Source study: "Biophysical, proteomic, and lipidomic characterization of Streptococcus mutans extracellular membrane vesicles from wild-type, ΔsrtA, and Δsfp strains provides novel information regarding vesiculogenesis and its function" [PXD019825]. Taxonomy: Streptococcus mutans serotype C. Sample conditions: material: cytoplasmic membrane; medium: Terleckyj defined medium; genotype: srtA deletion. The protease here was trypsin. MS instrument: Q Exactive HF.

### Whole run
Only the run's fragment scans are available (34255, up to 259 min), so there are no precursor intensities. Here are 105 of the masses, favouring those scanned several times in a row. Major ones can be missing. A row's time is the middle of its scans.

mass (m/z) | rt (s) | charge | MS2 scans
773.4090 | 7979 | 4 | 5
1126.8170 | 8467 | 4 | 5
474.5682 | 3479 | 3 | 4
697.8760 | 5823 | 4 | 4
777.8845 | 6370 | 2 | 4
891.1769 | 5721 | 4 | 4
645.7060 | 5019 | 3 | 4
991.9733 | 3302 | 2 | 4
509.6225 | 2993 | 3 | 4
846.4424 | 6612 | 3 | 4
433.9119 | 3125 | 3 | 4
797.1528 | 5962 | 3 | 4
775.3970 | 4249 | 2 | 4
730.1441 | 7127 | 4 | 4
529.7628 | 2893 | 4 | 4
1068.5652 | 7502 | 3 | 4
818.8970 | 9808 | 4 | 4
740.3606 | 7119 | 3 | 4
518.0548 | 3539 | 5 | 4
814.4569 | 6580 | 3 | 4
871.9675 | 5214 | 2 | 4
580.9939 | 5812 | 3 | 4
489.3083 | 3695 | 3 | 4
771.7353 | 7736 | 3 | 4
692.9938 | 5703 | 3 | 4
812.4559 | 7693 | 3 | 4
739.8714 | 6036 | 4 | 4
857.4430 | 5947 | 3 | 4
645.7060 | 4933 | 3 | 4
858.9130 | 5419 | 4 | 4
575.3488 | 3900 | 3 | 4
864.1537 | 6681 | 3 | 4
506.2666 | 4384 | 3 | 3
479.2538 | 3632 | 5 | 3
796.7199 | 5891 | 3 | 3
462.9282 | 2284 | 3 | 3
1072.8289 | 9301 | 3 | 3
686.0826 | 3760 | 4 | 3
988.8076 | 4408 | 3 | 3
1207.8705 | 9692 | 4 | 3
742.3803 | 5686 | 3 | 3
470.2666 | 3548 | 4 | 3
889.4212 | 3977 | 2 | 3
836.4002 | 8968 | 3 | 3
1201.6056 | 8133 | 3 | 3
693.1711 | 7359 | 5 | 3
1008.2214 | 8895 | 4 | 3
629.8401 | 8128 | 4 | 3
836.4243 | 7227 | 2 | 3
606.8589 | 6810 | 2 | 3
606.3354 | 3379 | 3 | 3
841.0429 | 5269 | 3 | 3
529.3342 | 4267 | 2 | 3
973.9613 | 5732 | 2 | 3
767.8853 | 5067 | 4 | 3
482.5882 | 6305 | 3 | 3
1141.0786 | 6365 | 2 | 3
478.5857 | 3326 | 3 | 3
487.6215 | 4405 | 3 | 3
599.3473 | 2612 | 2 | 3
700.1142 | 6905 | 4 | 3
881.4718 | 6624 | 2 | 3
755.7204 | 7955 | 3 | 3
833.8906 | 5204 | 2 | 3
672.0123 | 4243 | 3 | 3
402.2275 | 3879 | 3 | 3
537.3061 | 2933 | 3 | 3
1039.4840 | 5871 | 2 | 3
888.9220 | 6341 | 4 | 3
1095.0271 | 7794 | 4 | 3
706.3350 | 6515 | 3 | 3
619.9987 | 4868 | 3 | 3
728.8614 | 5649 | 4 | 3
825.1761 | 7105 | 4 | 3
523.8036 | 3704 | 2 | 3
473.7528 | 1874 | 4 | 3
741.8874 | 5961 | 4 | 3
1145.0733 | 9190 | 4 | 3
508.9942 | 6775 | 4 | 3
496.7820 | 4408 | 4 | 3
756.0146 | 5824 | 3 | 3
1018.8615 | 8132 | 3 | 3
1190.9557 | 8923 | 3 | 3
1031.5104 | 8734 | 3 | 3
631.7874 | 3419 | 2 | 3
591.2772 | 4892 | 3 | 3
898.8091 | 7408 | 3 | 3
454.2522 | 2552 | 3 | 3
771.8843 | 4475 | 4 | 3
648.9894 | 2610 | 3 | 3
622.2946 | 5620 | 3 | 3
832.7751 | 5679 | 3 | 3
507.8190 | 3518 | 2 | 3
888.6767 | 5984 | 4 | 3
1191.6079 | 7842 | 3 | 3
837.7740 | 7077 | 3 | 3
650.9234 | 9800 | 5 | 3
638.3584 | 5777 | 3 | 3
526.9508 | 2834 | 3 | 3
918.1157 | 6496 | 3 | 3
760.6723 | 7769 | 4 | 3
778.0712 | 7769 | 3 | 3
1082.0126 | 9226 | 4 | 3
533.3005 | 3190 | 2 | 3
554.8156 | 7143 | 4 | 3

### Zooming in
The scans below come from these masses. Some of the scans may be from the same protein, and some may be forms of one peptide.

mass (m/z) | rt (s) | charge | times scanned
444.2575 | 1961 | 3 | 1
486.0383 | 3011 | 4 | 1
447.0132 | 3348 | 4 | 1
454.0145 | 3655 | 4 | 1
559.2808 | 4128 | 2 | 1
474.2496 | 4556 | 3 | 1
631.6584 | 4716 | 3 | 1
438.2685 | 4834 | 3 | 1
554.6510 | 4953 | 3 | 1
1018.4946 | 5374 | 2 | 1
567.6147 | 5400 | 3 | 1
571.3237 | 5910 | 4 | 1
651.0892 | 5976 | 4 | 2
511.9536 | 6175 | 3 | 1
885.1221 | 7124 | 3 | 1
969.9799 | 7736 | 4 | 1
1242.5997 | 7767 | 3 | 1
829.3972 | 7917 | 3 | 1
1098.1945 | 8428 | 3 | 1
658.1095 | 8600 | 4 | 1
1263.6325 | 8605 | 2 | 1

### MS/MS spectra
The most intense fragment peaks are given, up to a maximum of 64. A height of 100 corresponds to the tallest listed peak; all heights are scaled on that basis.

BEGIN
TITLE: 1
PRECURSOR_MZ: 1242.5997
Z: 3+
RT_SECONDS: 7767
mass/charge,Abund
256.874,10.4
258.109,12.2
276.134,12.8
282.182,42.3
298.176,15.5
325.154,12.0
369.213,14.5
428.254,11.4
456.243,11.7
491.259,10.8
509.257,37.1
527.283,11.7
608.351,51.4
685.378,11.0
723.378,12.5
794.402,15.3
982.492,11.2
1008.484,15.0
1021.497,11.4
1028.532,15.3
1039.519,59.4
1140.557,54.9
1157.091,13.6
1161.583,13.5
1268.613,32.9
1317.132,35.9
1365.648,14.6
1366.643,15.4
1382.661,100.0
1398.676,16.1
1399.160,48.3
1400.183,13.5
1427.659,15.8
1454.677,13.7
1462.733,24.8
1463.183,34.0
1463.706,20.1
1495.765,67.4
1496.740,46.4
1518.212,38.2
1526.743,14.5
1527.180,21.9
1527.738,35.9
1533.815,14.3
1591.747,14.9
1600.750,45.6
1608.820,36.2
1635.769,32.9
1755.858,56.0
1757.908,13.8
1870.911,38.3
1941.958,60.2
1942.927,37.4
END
Top hit: GTSPIAFQQYFSSEQLADFLLNQTGSTADRYAAK
Assignment confidence: 90%
From: Protein DltD (dlt4, Q7BU39)
Peak annotations:
  1382.661 y13+
  1495.765 y14+
  1941.958 y18+
  1039.519 y10+
  1140.557 y11+
  608.351 y5+
  282.182 int. PIA
  1870.911 y17+
  1518.212 y27-NH3++
  1608.820 y15+
  1317.132 y24++
  1635.769 y29++
  1268.613 y12+
  1462.733 y26++
  1398.676 y25++
  298.176 int. SPI
  1366.643 y13-NH3+ isotope
  794.402 y7+
  1591.747 y28-NH3++
  1365.648 y13-NH3+
  369.213 int. SPIA
  1526.743 y27++
  276.134 int. FQ
  723.378 y6+
  258.109 int. EQ
  325.154 b4-H2O+
  456.243 b5+
  527.283 b6+
  1021.497 y10-H2O+
  982.492 y9+

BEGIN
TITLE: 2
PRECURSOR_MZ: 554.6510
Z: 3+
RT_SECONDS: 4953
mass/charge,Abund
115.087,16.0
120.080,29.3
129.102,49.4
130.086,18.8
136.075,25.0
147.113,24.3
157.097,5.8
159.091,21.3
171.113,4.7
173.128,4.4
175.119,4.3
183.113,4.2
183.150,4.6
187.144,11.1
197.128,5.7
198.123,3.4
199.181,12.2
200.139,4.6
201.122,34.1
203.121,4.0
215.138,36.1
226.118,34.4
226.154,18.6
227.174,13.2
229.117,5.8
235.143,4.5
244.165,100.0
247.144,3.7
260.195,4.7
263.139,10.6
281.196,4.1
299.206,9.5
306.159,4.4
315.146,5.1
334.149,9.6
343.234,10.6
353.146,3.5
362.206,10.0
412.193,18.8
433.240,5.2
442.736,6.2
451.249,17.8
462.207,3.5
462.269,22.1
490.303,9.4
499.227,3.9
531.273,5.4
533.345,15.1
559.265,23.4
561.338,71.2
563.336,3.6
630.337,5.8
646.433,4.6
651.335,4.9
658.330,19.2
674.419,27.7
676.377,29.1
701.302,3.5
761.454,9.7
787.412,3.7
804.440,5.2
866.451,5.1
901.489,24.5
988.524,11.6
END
Top hit: KAVYVISPQWFVPK
Assignment confidence: 99%
From: Protein DltD (dlt4, Q7BU39)
Peak annotations:
  244.165 y2+
  561.338 b5+
  129.102 y1-H2O+
  226.118 int. PQ
  201.122 int. IS
  120.080 imm(F)
  676.377 y5+
  674.419 b6+
  136.075 imm(Y)
  901.489 y7+
  147.113 y1+
  559.265 int. PQWF
  462.269 b4+
  159.091 imm(W)
  658.330 int. PQWFV
  130.086 y1-NH3+
  226.154 y2-H2O+
  451.249 y7++
  533.345 a5+
  988.524 y8+
  343.234 y3+
  263.139 int. VY
  362.206 int. VYV
  761.454 b7+
  299.206 b3+
  490.303 y4+
  442.736 y7-NH3++
  197.128 int. VP
  804.440 y6+
  315.146 int. QW
  171.113 int. AV
  200.139 b2+
  235.143 int. VY-CO
  173.128 int. IS-CO
  183.113 b2-NH3+
  281.196 b3-H2O+
  499.227 int. SPQW
  787.412 y6-NH3+
  247.144 int. FV
  198.123 int. PQ-CO

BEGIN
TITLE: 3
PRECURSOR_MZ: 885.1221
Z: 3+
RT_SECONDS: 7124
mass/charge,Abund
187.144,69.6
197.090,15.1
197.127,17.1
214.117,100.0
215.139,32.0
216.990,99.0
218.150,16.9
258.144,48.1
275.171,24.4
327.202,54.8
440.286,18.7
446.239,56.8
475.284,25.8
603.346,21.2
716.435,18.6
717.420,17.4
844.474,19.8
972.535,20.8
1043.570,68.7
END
Top hit: VNILMSTYNGQEFIAQQIQSIQK
Assignment confidence: 90%
From: Rhamnosyltransferase (rgpB, Q8DUS3)
Peak annotations:
  214.117 b2+
  1043.570 y9+
  327.202 b3+
  258.144 y2-NH3+
  475.284 y4+
  275.171 y2+
  603.346 y5+
  972.535 y8+
  844.474 y7+
  440.286 b4+
  716.435 y6+
  197.090 b2-NH3+

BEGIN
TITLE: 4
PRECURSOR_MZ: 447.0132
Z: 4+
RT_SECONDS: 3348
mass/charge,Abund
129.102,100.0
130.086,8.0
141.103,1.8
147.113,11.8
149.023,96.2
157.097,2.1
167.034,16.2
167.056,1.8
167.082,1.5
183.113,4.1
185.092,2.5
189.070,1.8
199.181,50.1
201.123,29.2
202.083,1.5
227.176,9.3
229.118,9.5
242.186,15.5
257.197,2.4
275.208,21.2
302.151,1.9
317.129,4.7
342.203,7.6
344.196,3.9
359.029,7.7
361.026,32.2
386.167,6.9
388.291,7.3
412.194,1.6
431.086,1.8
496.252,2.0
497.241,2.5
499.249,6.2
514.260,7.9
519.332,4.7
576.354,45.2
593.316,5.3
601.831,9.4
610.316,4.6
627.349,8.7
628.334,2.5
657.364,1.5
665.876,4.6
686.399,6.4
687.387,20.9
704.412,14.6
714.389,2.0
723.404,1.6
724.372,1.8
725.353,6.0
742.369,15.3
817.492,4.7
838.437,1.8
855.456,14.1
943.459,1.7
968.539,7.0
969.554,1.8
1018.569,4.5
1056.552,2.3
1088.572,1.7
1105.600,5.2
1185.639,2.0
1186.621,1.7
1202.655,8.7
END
Top hit: LLDIKPSSNLQGMIKK
Assignment confidence: 99%
From: Protein DltD (dlt4, Q7BU39)
Peak annotations:
  129.102 y1-H2O+
  199.181 a2+
  576.354 y5+
  275.208 y2+
  687.387 y6-NH3+
  704.412 y6+
  147.113 y1+
  601.831 y11++
  227.176 b2+
  1202.655 y11+
  130.086 y1-NH3+
  342.203 b3+
  388.291 y3+
  968.539 b9+
  386.167 int. PSSN
  499.249 int. PSSNL
  593.316 y11-NH3++
  1105.600 y10+
  817.492 y7+
  317.129 int. QGM
  519.332 y4+
  665.876 y12++
  1018.569 y9+
  344.196 y6-NH3++
  257.197 y2-H2O+
  1185.639 y11-NH3+
  302.151 int. GMI
  1088.572 y10-NH3+
  657.364 y12-NH3++

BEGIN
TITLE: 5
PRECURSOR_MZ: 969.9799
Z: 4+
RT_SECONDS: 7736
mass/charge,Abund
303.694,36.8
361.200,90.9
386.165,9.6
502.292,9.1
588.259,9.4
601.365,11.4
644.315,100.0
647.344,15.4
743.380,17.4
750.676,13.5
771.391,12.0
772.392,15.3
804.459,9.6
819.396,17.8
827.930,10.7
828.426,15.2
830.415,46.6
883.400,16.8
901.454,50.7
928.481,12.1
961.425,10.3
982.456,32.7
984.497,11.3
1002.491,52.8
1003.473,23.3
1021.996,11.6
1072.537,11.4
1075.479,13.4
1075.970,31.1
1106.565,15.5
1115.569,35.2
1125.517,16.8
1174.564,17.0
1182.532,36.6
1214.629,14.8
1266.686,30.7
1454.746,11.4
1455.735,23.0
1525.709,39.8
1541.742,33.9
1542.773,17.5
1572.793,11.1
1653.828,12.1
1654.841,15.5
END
Top hit: unidentified

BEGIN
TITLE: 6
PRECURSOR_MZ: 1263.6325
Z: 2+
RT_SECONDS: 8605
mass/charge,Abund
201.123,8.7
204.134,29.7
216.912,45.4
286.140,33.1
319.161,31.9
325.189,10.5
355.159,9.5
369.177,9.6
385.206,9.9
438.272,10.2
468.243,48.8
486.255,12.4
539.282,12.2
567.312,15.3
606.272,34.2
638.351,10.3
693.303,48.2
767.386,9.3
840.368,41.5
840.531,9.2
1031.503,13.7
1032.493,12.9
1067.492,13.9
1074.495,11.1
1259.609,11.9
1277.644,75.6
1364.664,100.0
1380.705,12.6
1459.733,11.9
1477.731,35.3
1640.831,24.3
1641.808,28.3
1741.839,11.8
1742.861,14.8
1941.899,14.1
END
Top hit: no confident match

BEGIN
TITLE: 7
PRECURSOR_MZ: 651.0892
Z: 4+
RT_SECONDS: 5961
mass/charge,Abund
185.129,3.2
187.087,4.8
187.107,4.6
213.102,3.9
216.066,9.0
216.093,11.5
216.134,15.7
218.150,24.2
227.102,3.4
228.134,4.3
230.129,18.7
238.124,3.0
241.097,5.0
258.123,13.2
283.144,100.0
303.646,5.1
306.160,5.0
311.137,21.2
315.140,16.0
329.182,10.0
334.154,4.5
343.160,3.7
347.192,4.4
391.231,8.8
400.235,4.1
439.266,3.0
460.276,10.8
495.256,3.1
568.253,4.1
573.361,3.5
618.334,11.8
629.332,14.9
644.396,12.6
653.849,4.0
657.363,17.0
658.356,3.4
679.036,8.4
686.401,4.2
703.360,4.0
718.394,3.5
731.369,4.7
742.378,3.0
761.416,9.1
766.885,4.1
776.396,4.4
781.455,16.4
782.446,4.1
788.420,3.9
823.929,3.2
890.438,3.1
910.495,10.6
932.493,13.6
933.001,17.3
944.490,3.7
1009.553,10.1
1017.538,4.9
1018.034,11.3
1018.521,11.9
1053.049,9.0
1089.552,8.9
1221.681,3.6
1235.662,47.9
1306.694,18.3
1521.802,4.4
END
Top hit: YFWAGIGDGISKAPEVEHAILEAK
Assignment confidence: 99%
From: Glycerol dehydrogenase (IGS65_001785, A0AAX1K409)
Peak annotations:
  283.144 a2+
  1235.662 y11+
  218.150 y2+
  311.137 b2+
  230.129 int. WA-CO
  1306.694 y12+
  933.001 y18++ isotope
  781.455 y7+
  216.134 int. SK
  932.493 y18++
  258.123 int. WA
  644.396 y6+
  618.334 y11++
  1018.034 y20++ isotope
  460.276 y4+
  910.495 y8+
  329.182 y3-H2O+
  761.416 y14++
  391.231 y7++
  306.160 int. FW-CO
  1017.538 y20++
  334.154 int. FW
  347.192 y3+
  228.134 int. GIG
  568.253 b4+
  653.849 y12++
  343.160 int. GIGD
  573.361 y5+
  227.102 int. PE
  185.129 int. AI

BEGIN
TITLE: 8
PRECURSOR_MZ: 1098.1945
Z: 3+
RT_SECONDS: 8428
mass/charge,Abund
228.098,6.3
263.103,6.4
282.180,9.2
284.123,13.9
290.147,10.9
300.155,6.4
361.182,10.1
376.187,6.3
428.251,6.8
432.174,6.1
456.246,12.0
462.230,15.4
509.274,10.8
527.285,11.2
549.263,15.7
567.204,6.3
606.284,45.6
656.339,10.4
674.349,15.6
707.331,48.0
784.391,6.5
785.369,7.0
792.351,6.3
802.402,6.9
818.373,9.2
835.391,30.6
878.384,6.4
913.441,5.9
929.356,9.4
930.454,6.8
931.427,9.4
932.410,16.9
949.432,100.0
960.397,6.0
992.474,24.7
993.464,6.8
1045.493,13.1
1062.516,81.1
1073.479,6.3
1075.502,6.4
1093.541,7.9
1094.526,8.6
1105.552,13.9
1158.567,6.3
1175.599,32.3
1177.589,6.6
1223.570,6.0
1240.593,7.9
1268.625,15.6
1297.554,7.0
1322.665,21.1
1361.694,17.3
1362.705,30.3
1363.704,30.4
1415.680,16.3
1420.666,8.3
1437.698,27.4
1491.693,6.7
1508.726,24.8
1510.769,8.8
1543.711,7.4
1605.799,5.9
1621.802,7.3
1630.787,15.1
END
Compared with scan 1, this peptide measures about 433.22 Da lighter. Recurring here: scan 1's b5+ and b6+. Shifted by that mass: scan 1's y7+ to 361.182 (y3+ here), y11+ to 707.331 (y7+ here), y12+ to 835.391 (y8+ here), y13+ to 949.432 (y9+ here), y15+ to 1175.599 (y11+ here).
Top hit: GTSPIAFQQYFSSEQLADFLLNQTGSTADR
Assignment confidence: 99%
From: Protein DltD (dlt4, Q7BU39)
Peak annotations:
  949.432 y9+
  1062.516 y10+
  707.331 y7+
  606.284 y6+
  1175.599 y11+
  835.391 y8+
  1437.698 y13+
  1508.726 y14+
  1322.665 y12+
  932.410 y9-NH3+
  549.263 y5+
  674.349 b7+
  462.230 y4+
  1045.493 y10-NH3+
  456.246 b5+
  527.285 b6+
  290.147 y2+
  509.274 b6-H2O+
  656.339 b7-H2O+
  361.182 y3+
  931.427 y9-H2O+
  282.180 int. PIA
  818.373 y8-NH3+
  1420.666 y13-NH3+
  1240.593 b11+
  1093.541 b10+
  1543.711 b14+
  1621.802 y15+
  802.402 b8+
  930.454 b9+
  428.251 a5+
  1491.693 y14-NH3+
  784.391 b8-H2O+
  263.103 int. DF
  300.155 int. LAD
  228.098 b3-H2O+
  1158.567 y11-NH3+
  376.187 int. DFL
  432.174 int. SSEQ
  1223.570 b11-NH3+
  913.441 b9-NH3+

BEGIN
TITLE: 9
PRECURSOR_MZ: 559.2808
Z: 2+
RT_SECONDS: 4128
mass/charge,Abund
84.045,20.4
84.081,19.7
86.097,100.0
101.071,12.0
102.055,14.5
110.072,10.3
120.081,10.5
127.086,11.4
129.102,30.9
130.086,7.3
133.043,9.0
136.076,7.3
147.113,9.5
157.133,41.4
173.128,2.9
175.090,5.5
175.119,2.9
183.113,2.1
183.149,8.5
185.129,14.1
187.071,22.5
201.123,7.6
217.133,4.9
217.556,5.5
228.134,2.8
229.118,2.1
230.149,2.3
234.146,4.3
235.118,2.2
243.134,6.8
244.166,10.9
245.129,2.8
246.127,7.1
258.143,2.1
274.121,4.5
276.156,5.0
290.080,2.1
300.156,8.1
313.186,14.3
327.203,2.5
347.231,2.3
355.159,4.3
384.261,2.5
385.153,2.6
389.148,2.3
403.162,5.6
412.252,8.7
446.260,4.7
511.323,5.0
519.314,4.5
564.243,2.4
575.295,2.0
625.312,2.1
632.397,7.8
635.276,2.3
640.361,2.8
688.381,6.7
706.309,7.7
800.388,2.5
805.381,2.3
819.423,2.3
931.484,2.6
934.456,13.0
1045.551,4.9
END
Top hit: LAQVVEC[+57.0215]LEG
Assignment confidence: 99%
From: UDP-N-acetylmuramoyl-tripeptide--D-alanyl-D-alanine ligase (murF, Q8DV96)
Peak annotations:
  86.097 imm(L/I)
  157.133 a2+
  187.071 y2-H2O+
  84.045 imm(E-H2O)
  102.055 imm(E)
  313.186 b3+
  185.129 b2+
  101.071 imm(Q)
  133.043 imm(C(cam))
  412.252 b4+
  300.156 y3-H2O+
  706.309 y6+
  201.123 int. VE-CO
  246.127 int. C[+57.0215]L-CO
  243.134 int. LE
  403.162 int. EC[+57.0215]L
  511.323 b5+
  274.121 int. C[+57.0215]L
  640.361 b6+
  228.134 int. QV
  385.153 int. EC[+57.0215]L-H2O
  327.203 int. QVV
  384.261 a4+
  800.388 b7+
  805.381 y7+
  389.148 int. VEC[+57.0215]
  229.118 int. VE
  290.080 int. EC[+57.0215]
Probably mixed in: ALDMLEAVEK (2+, m/z 559.79): y1+ 147.113, y2+ 276.156, y4+ 446.260, y6+ 688.381, y7+ 819.423, y8+ 934.456

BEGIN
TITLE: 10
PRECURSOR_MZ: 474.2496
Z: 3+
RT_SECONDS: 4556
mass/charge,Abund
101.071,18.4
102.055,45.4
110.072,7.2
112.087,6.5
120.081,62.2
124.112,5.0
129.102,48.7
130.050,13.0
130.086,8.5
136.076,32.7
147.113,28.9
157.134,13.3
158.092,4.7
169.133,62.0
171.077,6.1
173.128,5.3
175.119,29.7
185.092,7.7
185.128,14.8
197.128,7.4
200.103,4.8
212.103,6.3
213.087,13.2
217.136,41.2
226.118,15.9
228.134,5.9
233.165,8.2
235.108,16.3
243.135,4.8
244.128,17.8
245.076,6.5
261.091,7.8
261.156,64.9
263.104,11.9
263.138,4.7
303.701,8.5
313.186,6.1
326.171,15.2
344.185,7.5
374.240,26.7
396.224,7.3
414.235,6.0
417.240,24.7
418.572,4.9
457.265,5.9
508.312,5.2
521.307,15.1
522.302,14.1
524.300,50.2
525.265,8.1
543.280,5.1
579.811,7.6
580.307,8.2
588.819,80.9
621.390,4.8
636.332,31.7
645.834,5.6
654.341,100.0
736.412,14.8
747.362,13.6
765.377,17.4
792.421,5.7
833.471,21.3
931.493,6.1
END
Top hit: LAQTELEDFINK
Assignment confidence: 99%
From: GntR family transcriptional regulator (IGS65_002340, A0AAX1K3N4)
Peak annotations:
  261.156 y2+
  120.081 imm(F)
  129.102 y1-H2O+
  102.055 imm(E)
  636.332 y5+
  147.113 y1+
  374.240 y3+
  101.071 imm(Q)
  244.128 y2-NH3+
  765.377 y6+
  521.307 y4+
  185.128 b2+
  747.362 y6-H2O+
  157.134 a2+
  130.086 y1-NH3+
  525.265 b5-H2O+
  396.224 b4-H2O+
  313.186 b3+
  414.235 b4+
  543.280 b5+

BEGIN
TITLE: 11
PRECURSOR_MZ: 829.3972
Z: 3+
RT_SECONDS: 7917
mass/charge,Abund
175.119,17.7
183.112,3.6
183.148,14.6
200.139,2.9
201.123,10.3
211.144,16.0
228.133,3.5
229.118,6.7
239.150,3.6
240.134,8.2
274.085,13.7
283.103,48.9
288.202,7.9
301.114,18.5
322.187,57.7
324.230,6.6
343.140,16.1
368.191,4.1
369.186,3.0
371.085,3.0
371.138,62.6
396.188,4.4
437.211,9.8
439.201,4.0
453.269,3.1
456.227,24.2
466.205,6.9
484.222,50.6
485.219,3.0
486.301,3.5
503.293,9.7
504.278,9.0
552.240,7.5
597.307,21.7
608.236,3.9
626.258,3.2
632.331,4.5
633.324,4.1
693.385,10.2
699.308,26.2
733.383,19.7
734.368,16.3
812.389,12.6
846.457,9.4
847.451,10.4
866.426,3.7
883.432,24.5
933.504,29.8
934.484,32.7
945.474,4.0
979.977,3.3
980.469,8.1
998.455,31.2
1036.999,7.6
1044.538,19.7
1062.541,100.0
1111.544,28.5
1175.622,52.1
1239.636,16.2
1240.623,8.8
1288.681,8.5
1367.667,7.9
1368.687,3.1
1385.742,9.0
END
Top hit: EGNLNDLDTFQKLDAIFDDFR
Assignment confidence: 99%
From: NAD(P)H-dependent oxidoreductase (IGS65_002800, A0AAX1K3X4)
Peak annotations:
  322.187 y2+
  283.103 b3-H2O+
  998.455 y8+
  1111.544 y9+
  699.308 y5+
  883.432 y7+
  301.114 b3+
  175.119 y1+
  1239.636 y10+
  812.389 y6+
  437.211 y3+
  1036.999 y17++
  552.240 y4+
  396.188 b4-H2O+
  979.977 y16++

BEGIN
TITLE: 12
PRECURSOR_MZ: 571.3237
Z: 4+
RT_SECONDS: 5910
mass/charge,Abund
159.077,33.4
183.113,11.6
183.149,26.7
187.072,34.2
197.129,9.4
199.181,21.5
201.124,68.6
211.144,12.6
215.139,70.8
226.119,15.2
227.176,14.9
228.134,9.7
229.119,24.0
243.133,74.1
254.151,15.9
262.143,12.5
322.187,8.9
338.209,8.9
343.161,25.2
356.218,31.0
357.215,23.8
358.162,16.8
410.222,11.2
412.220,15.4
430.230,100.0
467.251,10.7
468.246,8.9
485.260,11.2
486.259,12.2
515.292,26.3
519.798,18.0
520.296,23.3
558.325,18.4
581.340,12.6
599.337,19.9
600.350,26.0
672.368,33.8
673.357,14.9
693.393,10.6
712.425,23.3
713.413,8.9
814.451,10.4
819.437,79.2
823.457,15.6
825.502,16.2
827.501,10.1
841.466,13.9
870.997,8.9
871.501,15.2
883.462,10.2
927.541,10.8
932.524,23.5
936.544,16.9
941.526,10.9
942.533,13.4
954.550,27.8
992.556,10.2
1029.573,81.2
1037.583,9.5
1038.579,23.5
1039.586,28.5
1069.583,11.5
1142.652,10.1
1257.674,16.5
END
Top hit: ADIELLEIKDIPIFNKPADK
Assignment confidence: 99%
From: NAD(P)H-dependent oxidoreductase (IGS65_002800, A0AAX1K3X4)
Peak annotations:
  430.230 y4+
  1029.573 y9+
  819.437 y7+
  187.072 b2+
  672.368 y6+
  159.077 a2+
  356.218 int. IEL
  515.292 y9++
  600.350 int. PIFNK
  357.215 int. IKD
  932.524 y8+
  558.325 y5+
  358.162 int. DIE
  1257.674 y11+
  412.220 y4-H2O+
  871.501 y15++ isotope
  262.143 y2+
  486.259 int. EIKD
  410.222 y7++
  485.260 int. ELLE
  927.541 y16++
  693.393 y12++
  814.451 y14++
  1142.652 y10+
  338.209 int. IEL-H2O
  870.997 y15++

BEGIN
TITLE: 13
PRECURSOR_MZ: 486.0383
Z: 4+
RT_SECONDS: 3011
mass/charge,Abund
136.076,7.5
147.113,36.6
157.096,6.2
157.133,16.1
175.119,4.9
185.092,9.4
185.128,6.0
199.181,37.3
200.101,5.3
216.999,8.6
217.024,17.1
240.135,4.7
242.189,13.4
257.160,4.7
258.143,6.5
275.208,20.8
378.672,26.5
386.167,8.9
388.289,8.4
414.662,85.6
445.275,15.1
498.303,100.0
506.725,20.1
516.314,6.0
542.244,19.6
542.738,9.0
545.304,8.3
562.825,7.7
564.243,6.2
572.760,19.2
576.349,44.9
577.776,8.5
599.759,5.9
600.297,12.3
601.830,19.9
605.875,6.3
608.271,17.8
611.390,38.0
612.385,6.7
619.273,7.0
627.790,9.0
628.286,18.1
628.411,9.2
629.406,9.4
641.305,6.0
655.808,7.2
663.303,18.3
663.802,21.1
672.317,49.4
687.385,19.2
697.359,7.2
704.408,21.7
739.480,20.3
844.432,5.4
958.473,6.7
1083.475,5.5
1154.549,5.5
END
Relative to scan 4, the neutral mass is about 156.10 Da heavier. Recurring here: that scan's y1+, y2+, y3+, y5+, y6+ and y11++. Moved by the same mass: that scan's b3+ to 498.303 (b4+ here).
Top hit: RLLDIKPSSNLQGMIKK
Assignment confidence: 99%
From: Protein DltD (dlt4, Q7BU39)
Peak annotations:
  498.303 b4+
  576.349 y5+
  611.390 b5+
  147.113 y1+
  704.408 y6+
  275.208 y2+
  739.480 b6+
  601.830 y11++
  687.385 y6-NH3+
  386.167 int. PSSN
  388.289 y3+
  562.825 b10++
Probably mixed in: LIGDVNFDHVAQK (3+, m/z 485.92): y4+ 445.275, y6+ 697.359, y7+ 844.432, y8+ 958.473

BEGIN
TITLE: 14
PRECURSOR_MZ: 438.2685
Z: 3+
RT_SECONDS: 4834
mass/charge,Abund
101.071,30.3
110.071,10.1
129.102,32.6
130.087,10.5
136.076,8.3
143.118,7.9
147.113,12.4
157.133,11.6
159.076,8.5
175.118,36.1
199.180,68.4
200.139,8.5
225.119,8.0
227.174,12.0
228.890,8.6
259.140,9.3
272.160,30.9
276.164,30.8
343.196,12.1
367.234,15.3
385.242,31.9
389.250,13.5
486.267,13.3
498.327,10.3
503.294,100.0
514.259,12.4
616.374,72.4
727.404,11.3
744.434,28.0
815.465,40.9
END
Top hit: IISALAQLNLTR
Assignment confidence: 99%
From: UDP-N-acetylmuramoyl-tripeptide--D-alanyl-D-alanine ligase (murF, Q8DV96)
Peak annotations:
  503.294 y4+
  616.374 y5+
  199.180 a2+
  815.465 y7+
  175.118 y1+
  385.242 b4+
  272.160 int. ISA
  276.164 y2+
  101.071 imm(Q)
  744.434 y6+
  367.234 b4-H2O+
  389.250 y3+
  486.267 y4-NH3+
  343.196 int. SALA
  227.174 b2+
  727.404 y6-NH3+
  498.327 b5+
  259.140 y2-NH3+
  159.076 int. SA

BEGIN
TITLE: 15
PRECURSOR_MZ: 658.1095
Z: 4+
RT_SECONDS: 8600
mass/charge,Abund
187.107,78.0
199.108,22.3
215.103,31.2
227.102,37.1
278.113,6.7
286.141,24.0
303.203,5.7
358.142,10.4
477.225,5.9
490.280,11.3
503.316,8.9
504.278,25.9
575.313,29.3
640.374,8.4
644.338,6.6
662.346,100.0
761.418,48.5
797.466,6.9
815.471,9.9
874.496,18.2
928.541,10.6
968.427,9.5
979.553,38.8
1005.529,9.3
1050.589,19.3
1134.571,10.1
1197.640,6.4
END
Top hit: MKIDILTLFPEMFAPLEHSIVGK
Assignment confidence: 90%
From: tRNA (guanine-N(1)-)-methyltransferase (trmD, Q8DUN6)
Peak annotations:
  187.107 y2-NH3+
  979.553 y9+
  1050.589 y10+
  490.280 y9++
  928.541 b8+
  358.142 int. PEM
  815.471 b7+
  503.316 y5+
  640.374 y6+
  303.203 y3+
Probably mixed in: DVAYYNLEMLVSATLDR (3+, m/z 658.33): b2+ 215.103, b3+ 286.141, y4+ 504.278, y5+ 575.313, y6+ 662.346, y8+ 874.496, b8+ 968.427, y9+ 1005.529, y10+ 1134.571

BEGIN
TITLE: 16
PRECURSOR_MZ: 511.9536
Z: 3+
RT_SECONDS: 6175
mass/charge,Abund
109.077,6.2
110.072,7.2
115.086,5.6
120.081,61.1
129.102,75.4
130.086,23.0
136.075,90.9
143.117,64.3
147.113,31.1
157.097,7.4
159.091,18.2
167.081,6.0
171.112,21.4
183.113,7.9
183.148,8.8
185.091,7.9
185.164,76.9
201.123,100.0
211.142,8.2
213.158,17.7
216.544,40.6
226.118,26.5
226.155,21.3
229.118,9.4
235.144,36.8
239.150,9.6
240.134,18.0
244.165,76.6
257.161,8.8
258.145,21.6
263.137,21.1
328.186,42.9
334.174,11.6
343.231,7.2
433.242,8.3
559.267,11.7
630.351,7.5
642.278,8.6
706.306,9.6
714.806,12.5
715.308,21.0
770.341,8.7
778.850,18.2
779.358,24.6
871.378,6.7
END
Against scan 2, the neutral mass is about 128.09 Da lighter. Shared peaks include that scan's y1+, y2+ and y3+. Moved by the same mass: scan 2's b3+ to 171.112 (b2+ here), b4+ to 334.174 (b3+ here), b5+ to 433.242 (b4+ here).
Top hit: AVYVISPQWFVPK
Assignment confidence: 99%
From: Protein DltD (dlt4, Q7BU39)
Peak annotations:
  136.075 imm(Y)
  244.165 y2+
  129.102 y1-H2O+
  143.117 a2+
  120.081 imm(F)
  147.113 y1+
  130.086 y1-NH3+
  171.112 b2+
  226.155 y2-H2O+
  159.091 imm(W)
  559.267 int. PQWF
  334.174 b3+
  433.242 b4+
  343.231 y3+

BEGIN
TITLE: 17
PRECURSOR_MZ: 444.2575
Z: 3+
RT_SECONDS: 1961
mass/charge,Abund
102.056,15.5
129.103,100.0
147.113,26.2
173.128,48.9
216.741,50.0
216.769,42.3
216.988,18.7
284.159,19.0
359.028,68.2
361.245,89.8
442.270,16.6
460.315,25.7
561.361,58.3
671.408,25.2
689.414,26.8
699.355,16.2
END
Top hit: AKLEEAGATVTLK
Assignment confidence: 99%
From: Large ribosomal subunit protein bL12 (rplL, Q8DUG9)
Peak annotations:
  129.103 y1-H2O+
  361.245 y3+
  561.361 y5+
  689.414 y7+
  147.113 y1+
  460.315 y4+
  671.408 y7-H2O+
  442.270 b4+
  699.355 b7+
  102.056 imm(E)

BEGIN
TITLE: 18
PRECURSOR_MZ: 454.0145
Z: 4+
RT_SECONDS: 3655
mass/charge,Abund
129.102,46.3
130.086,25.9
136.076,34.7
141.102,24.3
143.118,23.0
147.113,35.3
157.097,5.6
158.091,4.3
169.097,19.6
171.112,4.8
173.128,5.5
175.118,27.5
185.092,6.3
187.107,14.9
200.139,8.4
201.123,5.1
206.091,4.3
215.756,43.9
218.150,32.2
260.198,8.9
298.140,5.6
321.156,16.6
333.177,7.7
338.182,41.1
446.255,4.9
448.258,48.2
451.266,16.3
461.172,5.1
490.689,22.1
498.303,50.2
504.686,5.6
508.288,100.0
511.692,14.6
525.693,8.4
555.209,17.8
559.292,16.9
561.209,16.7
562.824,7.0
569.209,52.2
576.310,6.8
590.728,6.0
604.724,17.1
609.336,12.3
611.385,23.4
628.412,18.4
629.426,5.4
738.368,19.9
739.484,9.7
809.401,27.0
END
Against scan 13, this peptide measures about 128.10 Da lighter. Recurring here: that scan's b4+, b5+, b6+, b10++ and y1+. Shifted by that mass: scan 13's y3+ to 260.198 (y2+ here), y5+ to 448.258 (y4+ here).
Top hit: RLLDIKPSSNLQGMIK
Assignment confidence: 99%
From: Protein DltD (dlt4, Q7BU39)
Peak annotations:
  498.303 b4+
  448.258 y4+
  129.102 y1-H2O+
  147.113 y1+
  130.086 y1-NH3+
  611.385 b5+
  559.292 y5-NH3+
  739.484 b6+
  260.198 y2+
  562.824 b10++

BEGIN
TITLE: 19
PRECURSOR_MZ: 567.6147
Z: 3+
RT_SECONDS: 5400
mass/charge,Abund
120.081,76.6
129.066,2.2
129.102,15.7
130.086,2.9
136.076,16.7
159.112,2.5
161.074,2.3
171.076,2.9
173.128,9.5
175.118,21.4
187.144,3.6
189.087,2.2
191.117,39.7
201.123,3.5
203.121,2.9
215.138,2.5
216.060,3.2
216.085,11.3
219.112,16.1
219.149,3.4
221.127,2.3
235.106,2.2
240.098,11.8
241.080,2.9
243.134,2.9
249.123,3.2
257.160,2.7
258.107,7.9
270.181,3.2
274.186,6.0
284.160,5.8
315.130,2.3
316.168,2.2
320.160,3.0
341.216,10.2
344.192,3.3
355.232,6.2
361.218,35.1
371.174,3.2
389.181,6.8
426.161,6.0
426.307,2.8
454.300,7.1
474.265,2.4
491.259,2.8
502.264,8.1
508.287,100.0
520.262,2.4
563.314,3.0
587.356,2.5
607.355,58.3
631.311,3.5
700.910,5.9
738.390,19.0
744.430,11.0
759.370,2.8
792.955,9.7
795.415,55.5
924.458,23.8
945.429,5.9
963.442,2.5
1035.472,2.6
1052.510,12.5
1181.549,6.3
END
Top hit: AFTSLEQEGMVFSVR
Assignment confidence: 99%
From: GntR family transcriptional regulator (IGS65_002340, A0AAX1K3N4)
Peak annotations:
  508.287 y4+
  120.081 imm(F)
  607.355 y5+
  795.415 y7+
  191.117 a2+
  361.218 y3+
  924.458 y8+
  175.118 y1+
  738.390 y6+
  219.112 b2+
  1052.510 y9+
  240.098 int. EQ-H2O
  173.128 int. SL-CO
  502.264 b5-H2O+
  258.107 int. EQ
  389.181 b4-H2O+
  1181.549 y10+
  274.186 y2+
  945.429 b9-H2O+
  631.311 b6-H2O+
  201.123 int. SL
  344.192 y3-NH3+
  249.123 int. FT
  320.160 b3+
  243.134 int. LE
  171.076 int. TS-H2O
  759.370 b7-H2O+
  491.259 y4-NH3+
  257.160 y2-NH3+
  963.442 b9+
  215.138 int. LE-CO
  315.130 int. QEG
  221.127 int. FT-CO
  189.087 int. TS
  235.106 int. FS

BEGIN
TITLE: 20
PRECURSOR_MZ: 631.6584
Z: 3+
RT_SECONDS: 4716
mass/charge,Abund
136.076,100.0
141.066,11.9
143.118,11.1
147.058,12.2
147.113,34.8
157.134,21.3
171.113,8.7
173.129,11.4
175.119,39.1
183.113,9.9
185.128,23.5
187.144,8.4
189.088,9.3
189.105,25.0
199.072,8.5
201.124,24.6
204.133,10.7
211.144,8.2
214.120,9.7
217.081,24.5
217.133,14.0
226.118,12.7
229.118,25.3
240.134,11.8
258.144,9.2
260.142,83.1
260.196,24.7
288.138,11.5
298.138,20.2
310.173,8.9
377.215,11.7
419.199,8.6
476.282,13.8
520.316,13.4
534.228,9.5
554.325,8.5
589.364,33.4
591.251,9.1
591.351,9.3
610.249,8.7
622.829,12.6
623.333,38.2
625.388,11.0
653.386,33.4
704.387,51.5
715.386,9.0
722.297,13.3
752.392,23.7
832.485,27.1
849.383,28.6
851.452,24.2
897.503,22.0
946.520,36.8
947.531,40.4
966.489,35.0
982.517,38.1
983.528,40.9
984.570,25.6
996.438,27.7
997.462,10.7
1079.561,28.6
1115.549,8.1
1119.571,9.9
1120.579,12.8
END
Top hit: RHLFVPFFGSSEWQR
Assignment confidence: 90%
From: Protein DltD (dlt4, Q7BU39)
Peak annotations:
  175.119 y1+
  653.386 b5+
  849.383 y7+
  996.438 y8+
  897.503 b7+
  625.388 a5+
  554.325 b4+

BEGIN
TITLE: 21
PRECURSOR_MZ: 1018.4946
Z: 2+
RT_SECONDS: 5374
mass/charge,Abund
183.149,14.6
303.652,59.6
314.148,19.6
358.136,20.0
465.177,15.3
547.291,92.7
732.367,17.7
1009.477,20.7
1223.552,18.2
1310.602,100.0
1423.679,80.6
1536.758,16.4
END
Top hit: AANGADILSDVYNANPTAMK
Assignment confidence: 90%
From: UDP-N-acetylmuramoyl-tripeptide--D-alanyl-D-alanine ligase (murF, Q8DV96)
Peak annotations:
  1310.602 y12+
  547.291 y5+
  1423.679 y13+
  1009.477 y9+
  358.136 int. NGAD
  314.148 b4+
  1223.552 y11+
  732.367 y7+
  1536.758 y14+

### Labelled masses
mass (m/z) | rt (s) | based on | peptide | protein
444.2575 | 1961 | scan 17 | AKLEEAGATVTLK | rplL
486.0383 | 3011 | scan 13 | RLLDIKPSSNLQGMIKK | dlt4
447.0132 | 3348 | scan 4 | LLDIKPSSNLQGMIKK | dlt4
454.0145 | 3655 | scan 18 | RLLDIKPSSNLQGMIK | dlt4
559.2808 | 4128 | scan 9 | LAQVVEC[+57.0215]LEG | murF
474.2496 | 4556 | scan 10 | LAQTELEDFINK | GntR family transcriptional regulator (A0AAX1K3N4)
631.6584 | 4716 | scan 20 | RHLFVPFFGSSEWQR | dlt4
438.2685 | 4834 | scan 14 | IISALAQLNLTR | murF
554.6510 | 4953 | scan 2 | KAVYVISPQWFVPK | dlt4
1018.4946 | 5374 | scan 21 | AANGADILSDVYNANPTAMK | murF
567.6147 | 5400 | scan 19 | AFTSLEQEGMVFSVR | GntR family transcriptional regulator (A0AAX1K3N4)
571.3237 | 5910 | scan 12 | ADIELLEIKDIPIFNKPADK | NAD(P)H-dependent oxidoreductase (A0AAX1K3X4)
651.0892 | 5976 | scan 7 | YFWAGIGDGISKAPEVEHAILEAK | Glycerol dehydrogenase (A0AAX1K409)
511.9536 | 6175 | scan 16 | AVYVISPQWFVPK | dlt4
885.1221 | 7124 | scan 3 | VNILMSTYNGQEFIAQQIQSIQK | rgpB
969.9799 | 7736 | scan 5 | unknown | -
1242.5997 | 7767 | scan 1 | GTSPIAFQQYFSSEQLADFLLNQTGSTADRYAAK | dlt4
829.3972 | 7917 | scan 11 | EGNLNDLDTFQKLDAIFDDFR | NAD(P)H-dependent oxidoreductase (A0AAX1K3X4)
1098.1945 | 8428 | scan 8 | GTSPIAFQQYFSSEQLADFLLNQTGSTADR | dlt4
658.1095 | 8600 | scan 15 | MKIDILTLFPEMFAPLEHSIVGK | trmD
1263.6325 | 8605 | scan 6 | unknown | -

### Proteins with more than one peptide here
- Scans 1, 2, 4, 8, 13, 16, 18 and 20: 8 peptides of Protein DltD (dlt4, Q7BU39). These scans cover residues 64-78 and 125-189 of its 421 residues.
- Scans 9, 14 and 21: 3 peptides of UDP-N-acetylmuramoyl-tripeptide--D-alanyl-D-alanine ligase (murF, Q8DV96). These scans cover residues 296-307, 315-334 and 443-452 of its 452 residues.
- Scans 10 and 19: 2 peptides of GntR family transcriptional regulator (IGS65_002340, A0AAX1K3N4). These scans cover residues 54-68 and 88-99 of its 123 residues.
- Scans 11 and 12: 2 peptides of NAD(P)H-dependent oxidoreductase (IGS65_002800, A0AAX1K3X4). These scans cover residues 31-50 and 152-172 of its 200 residues.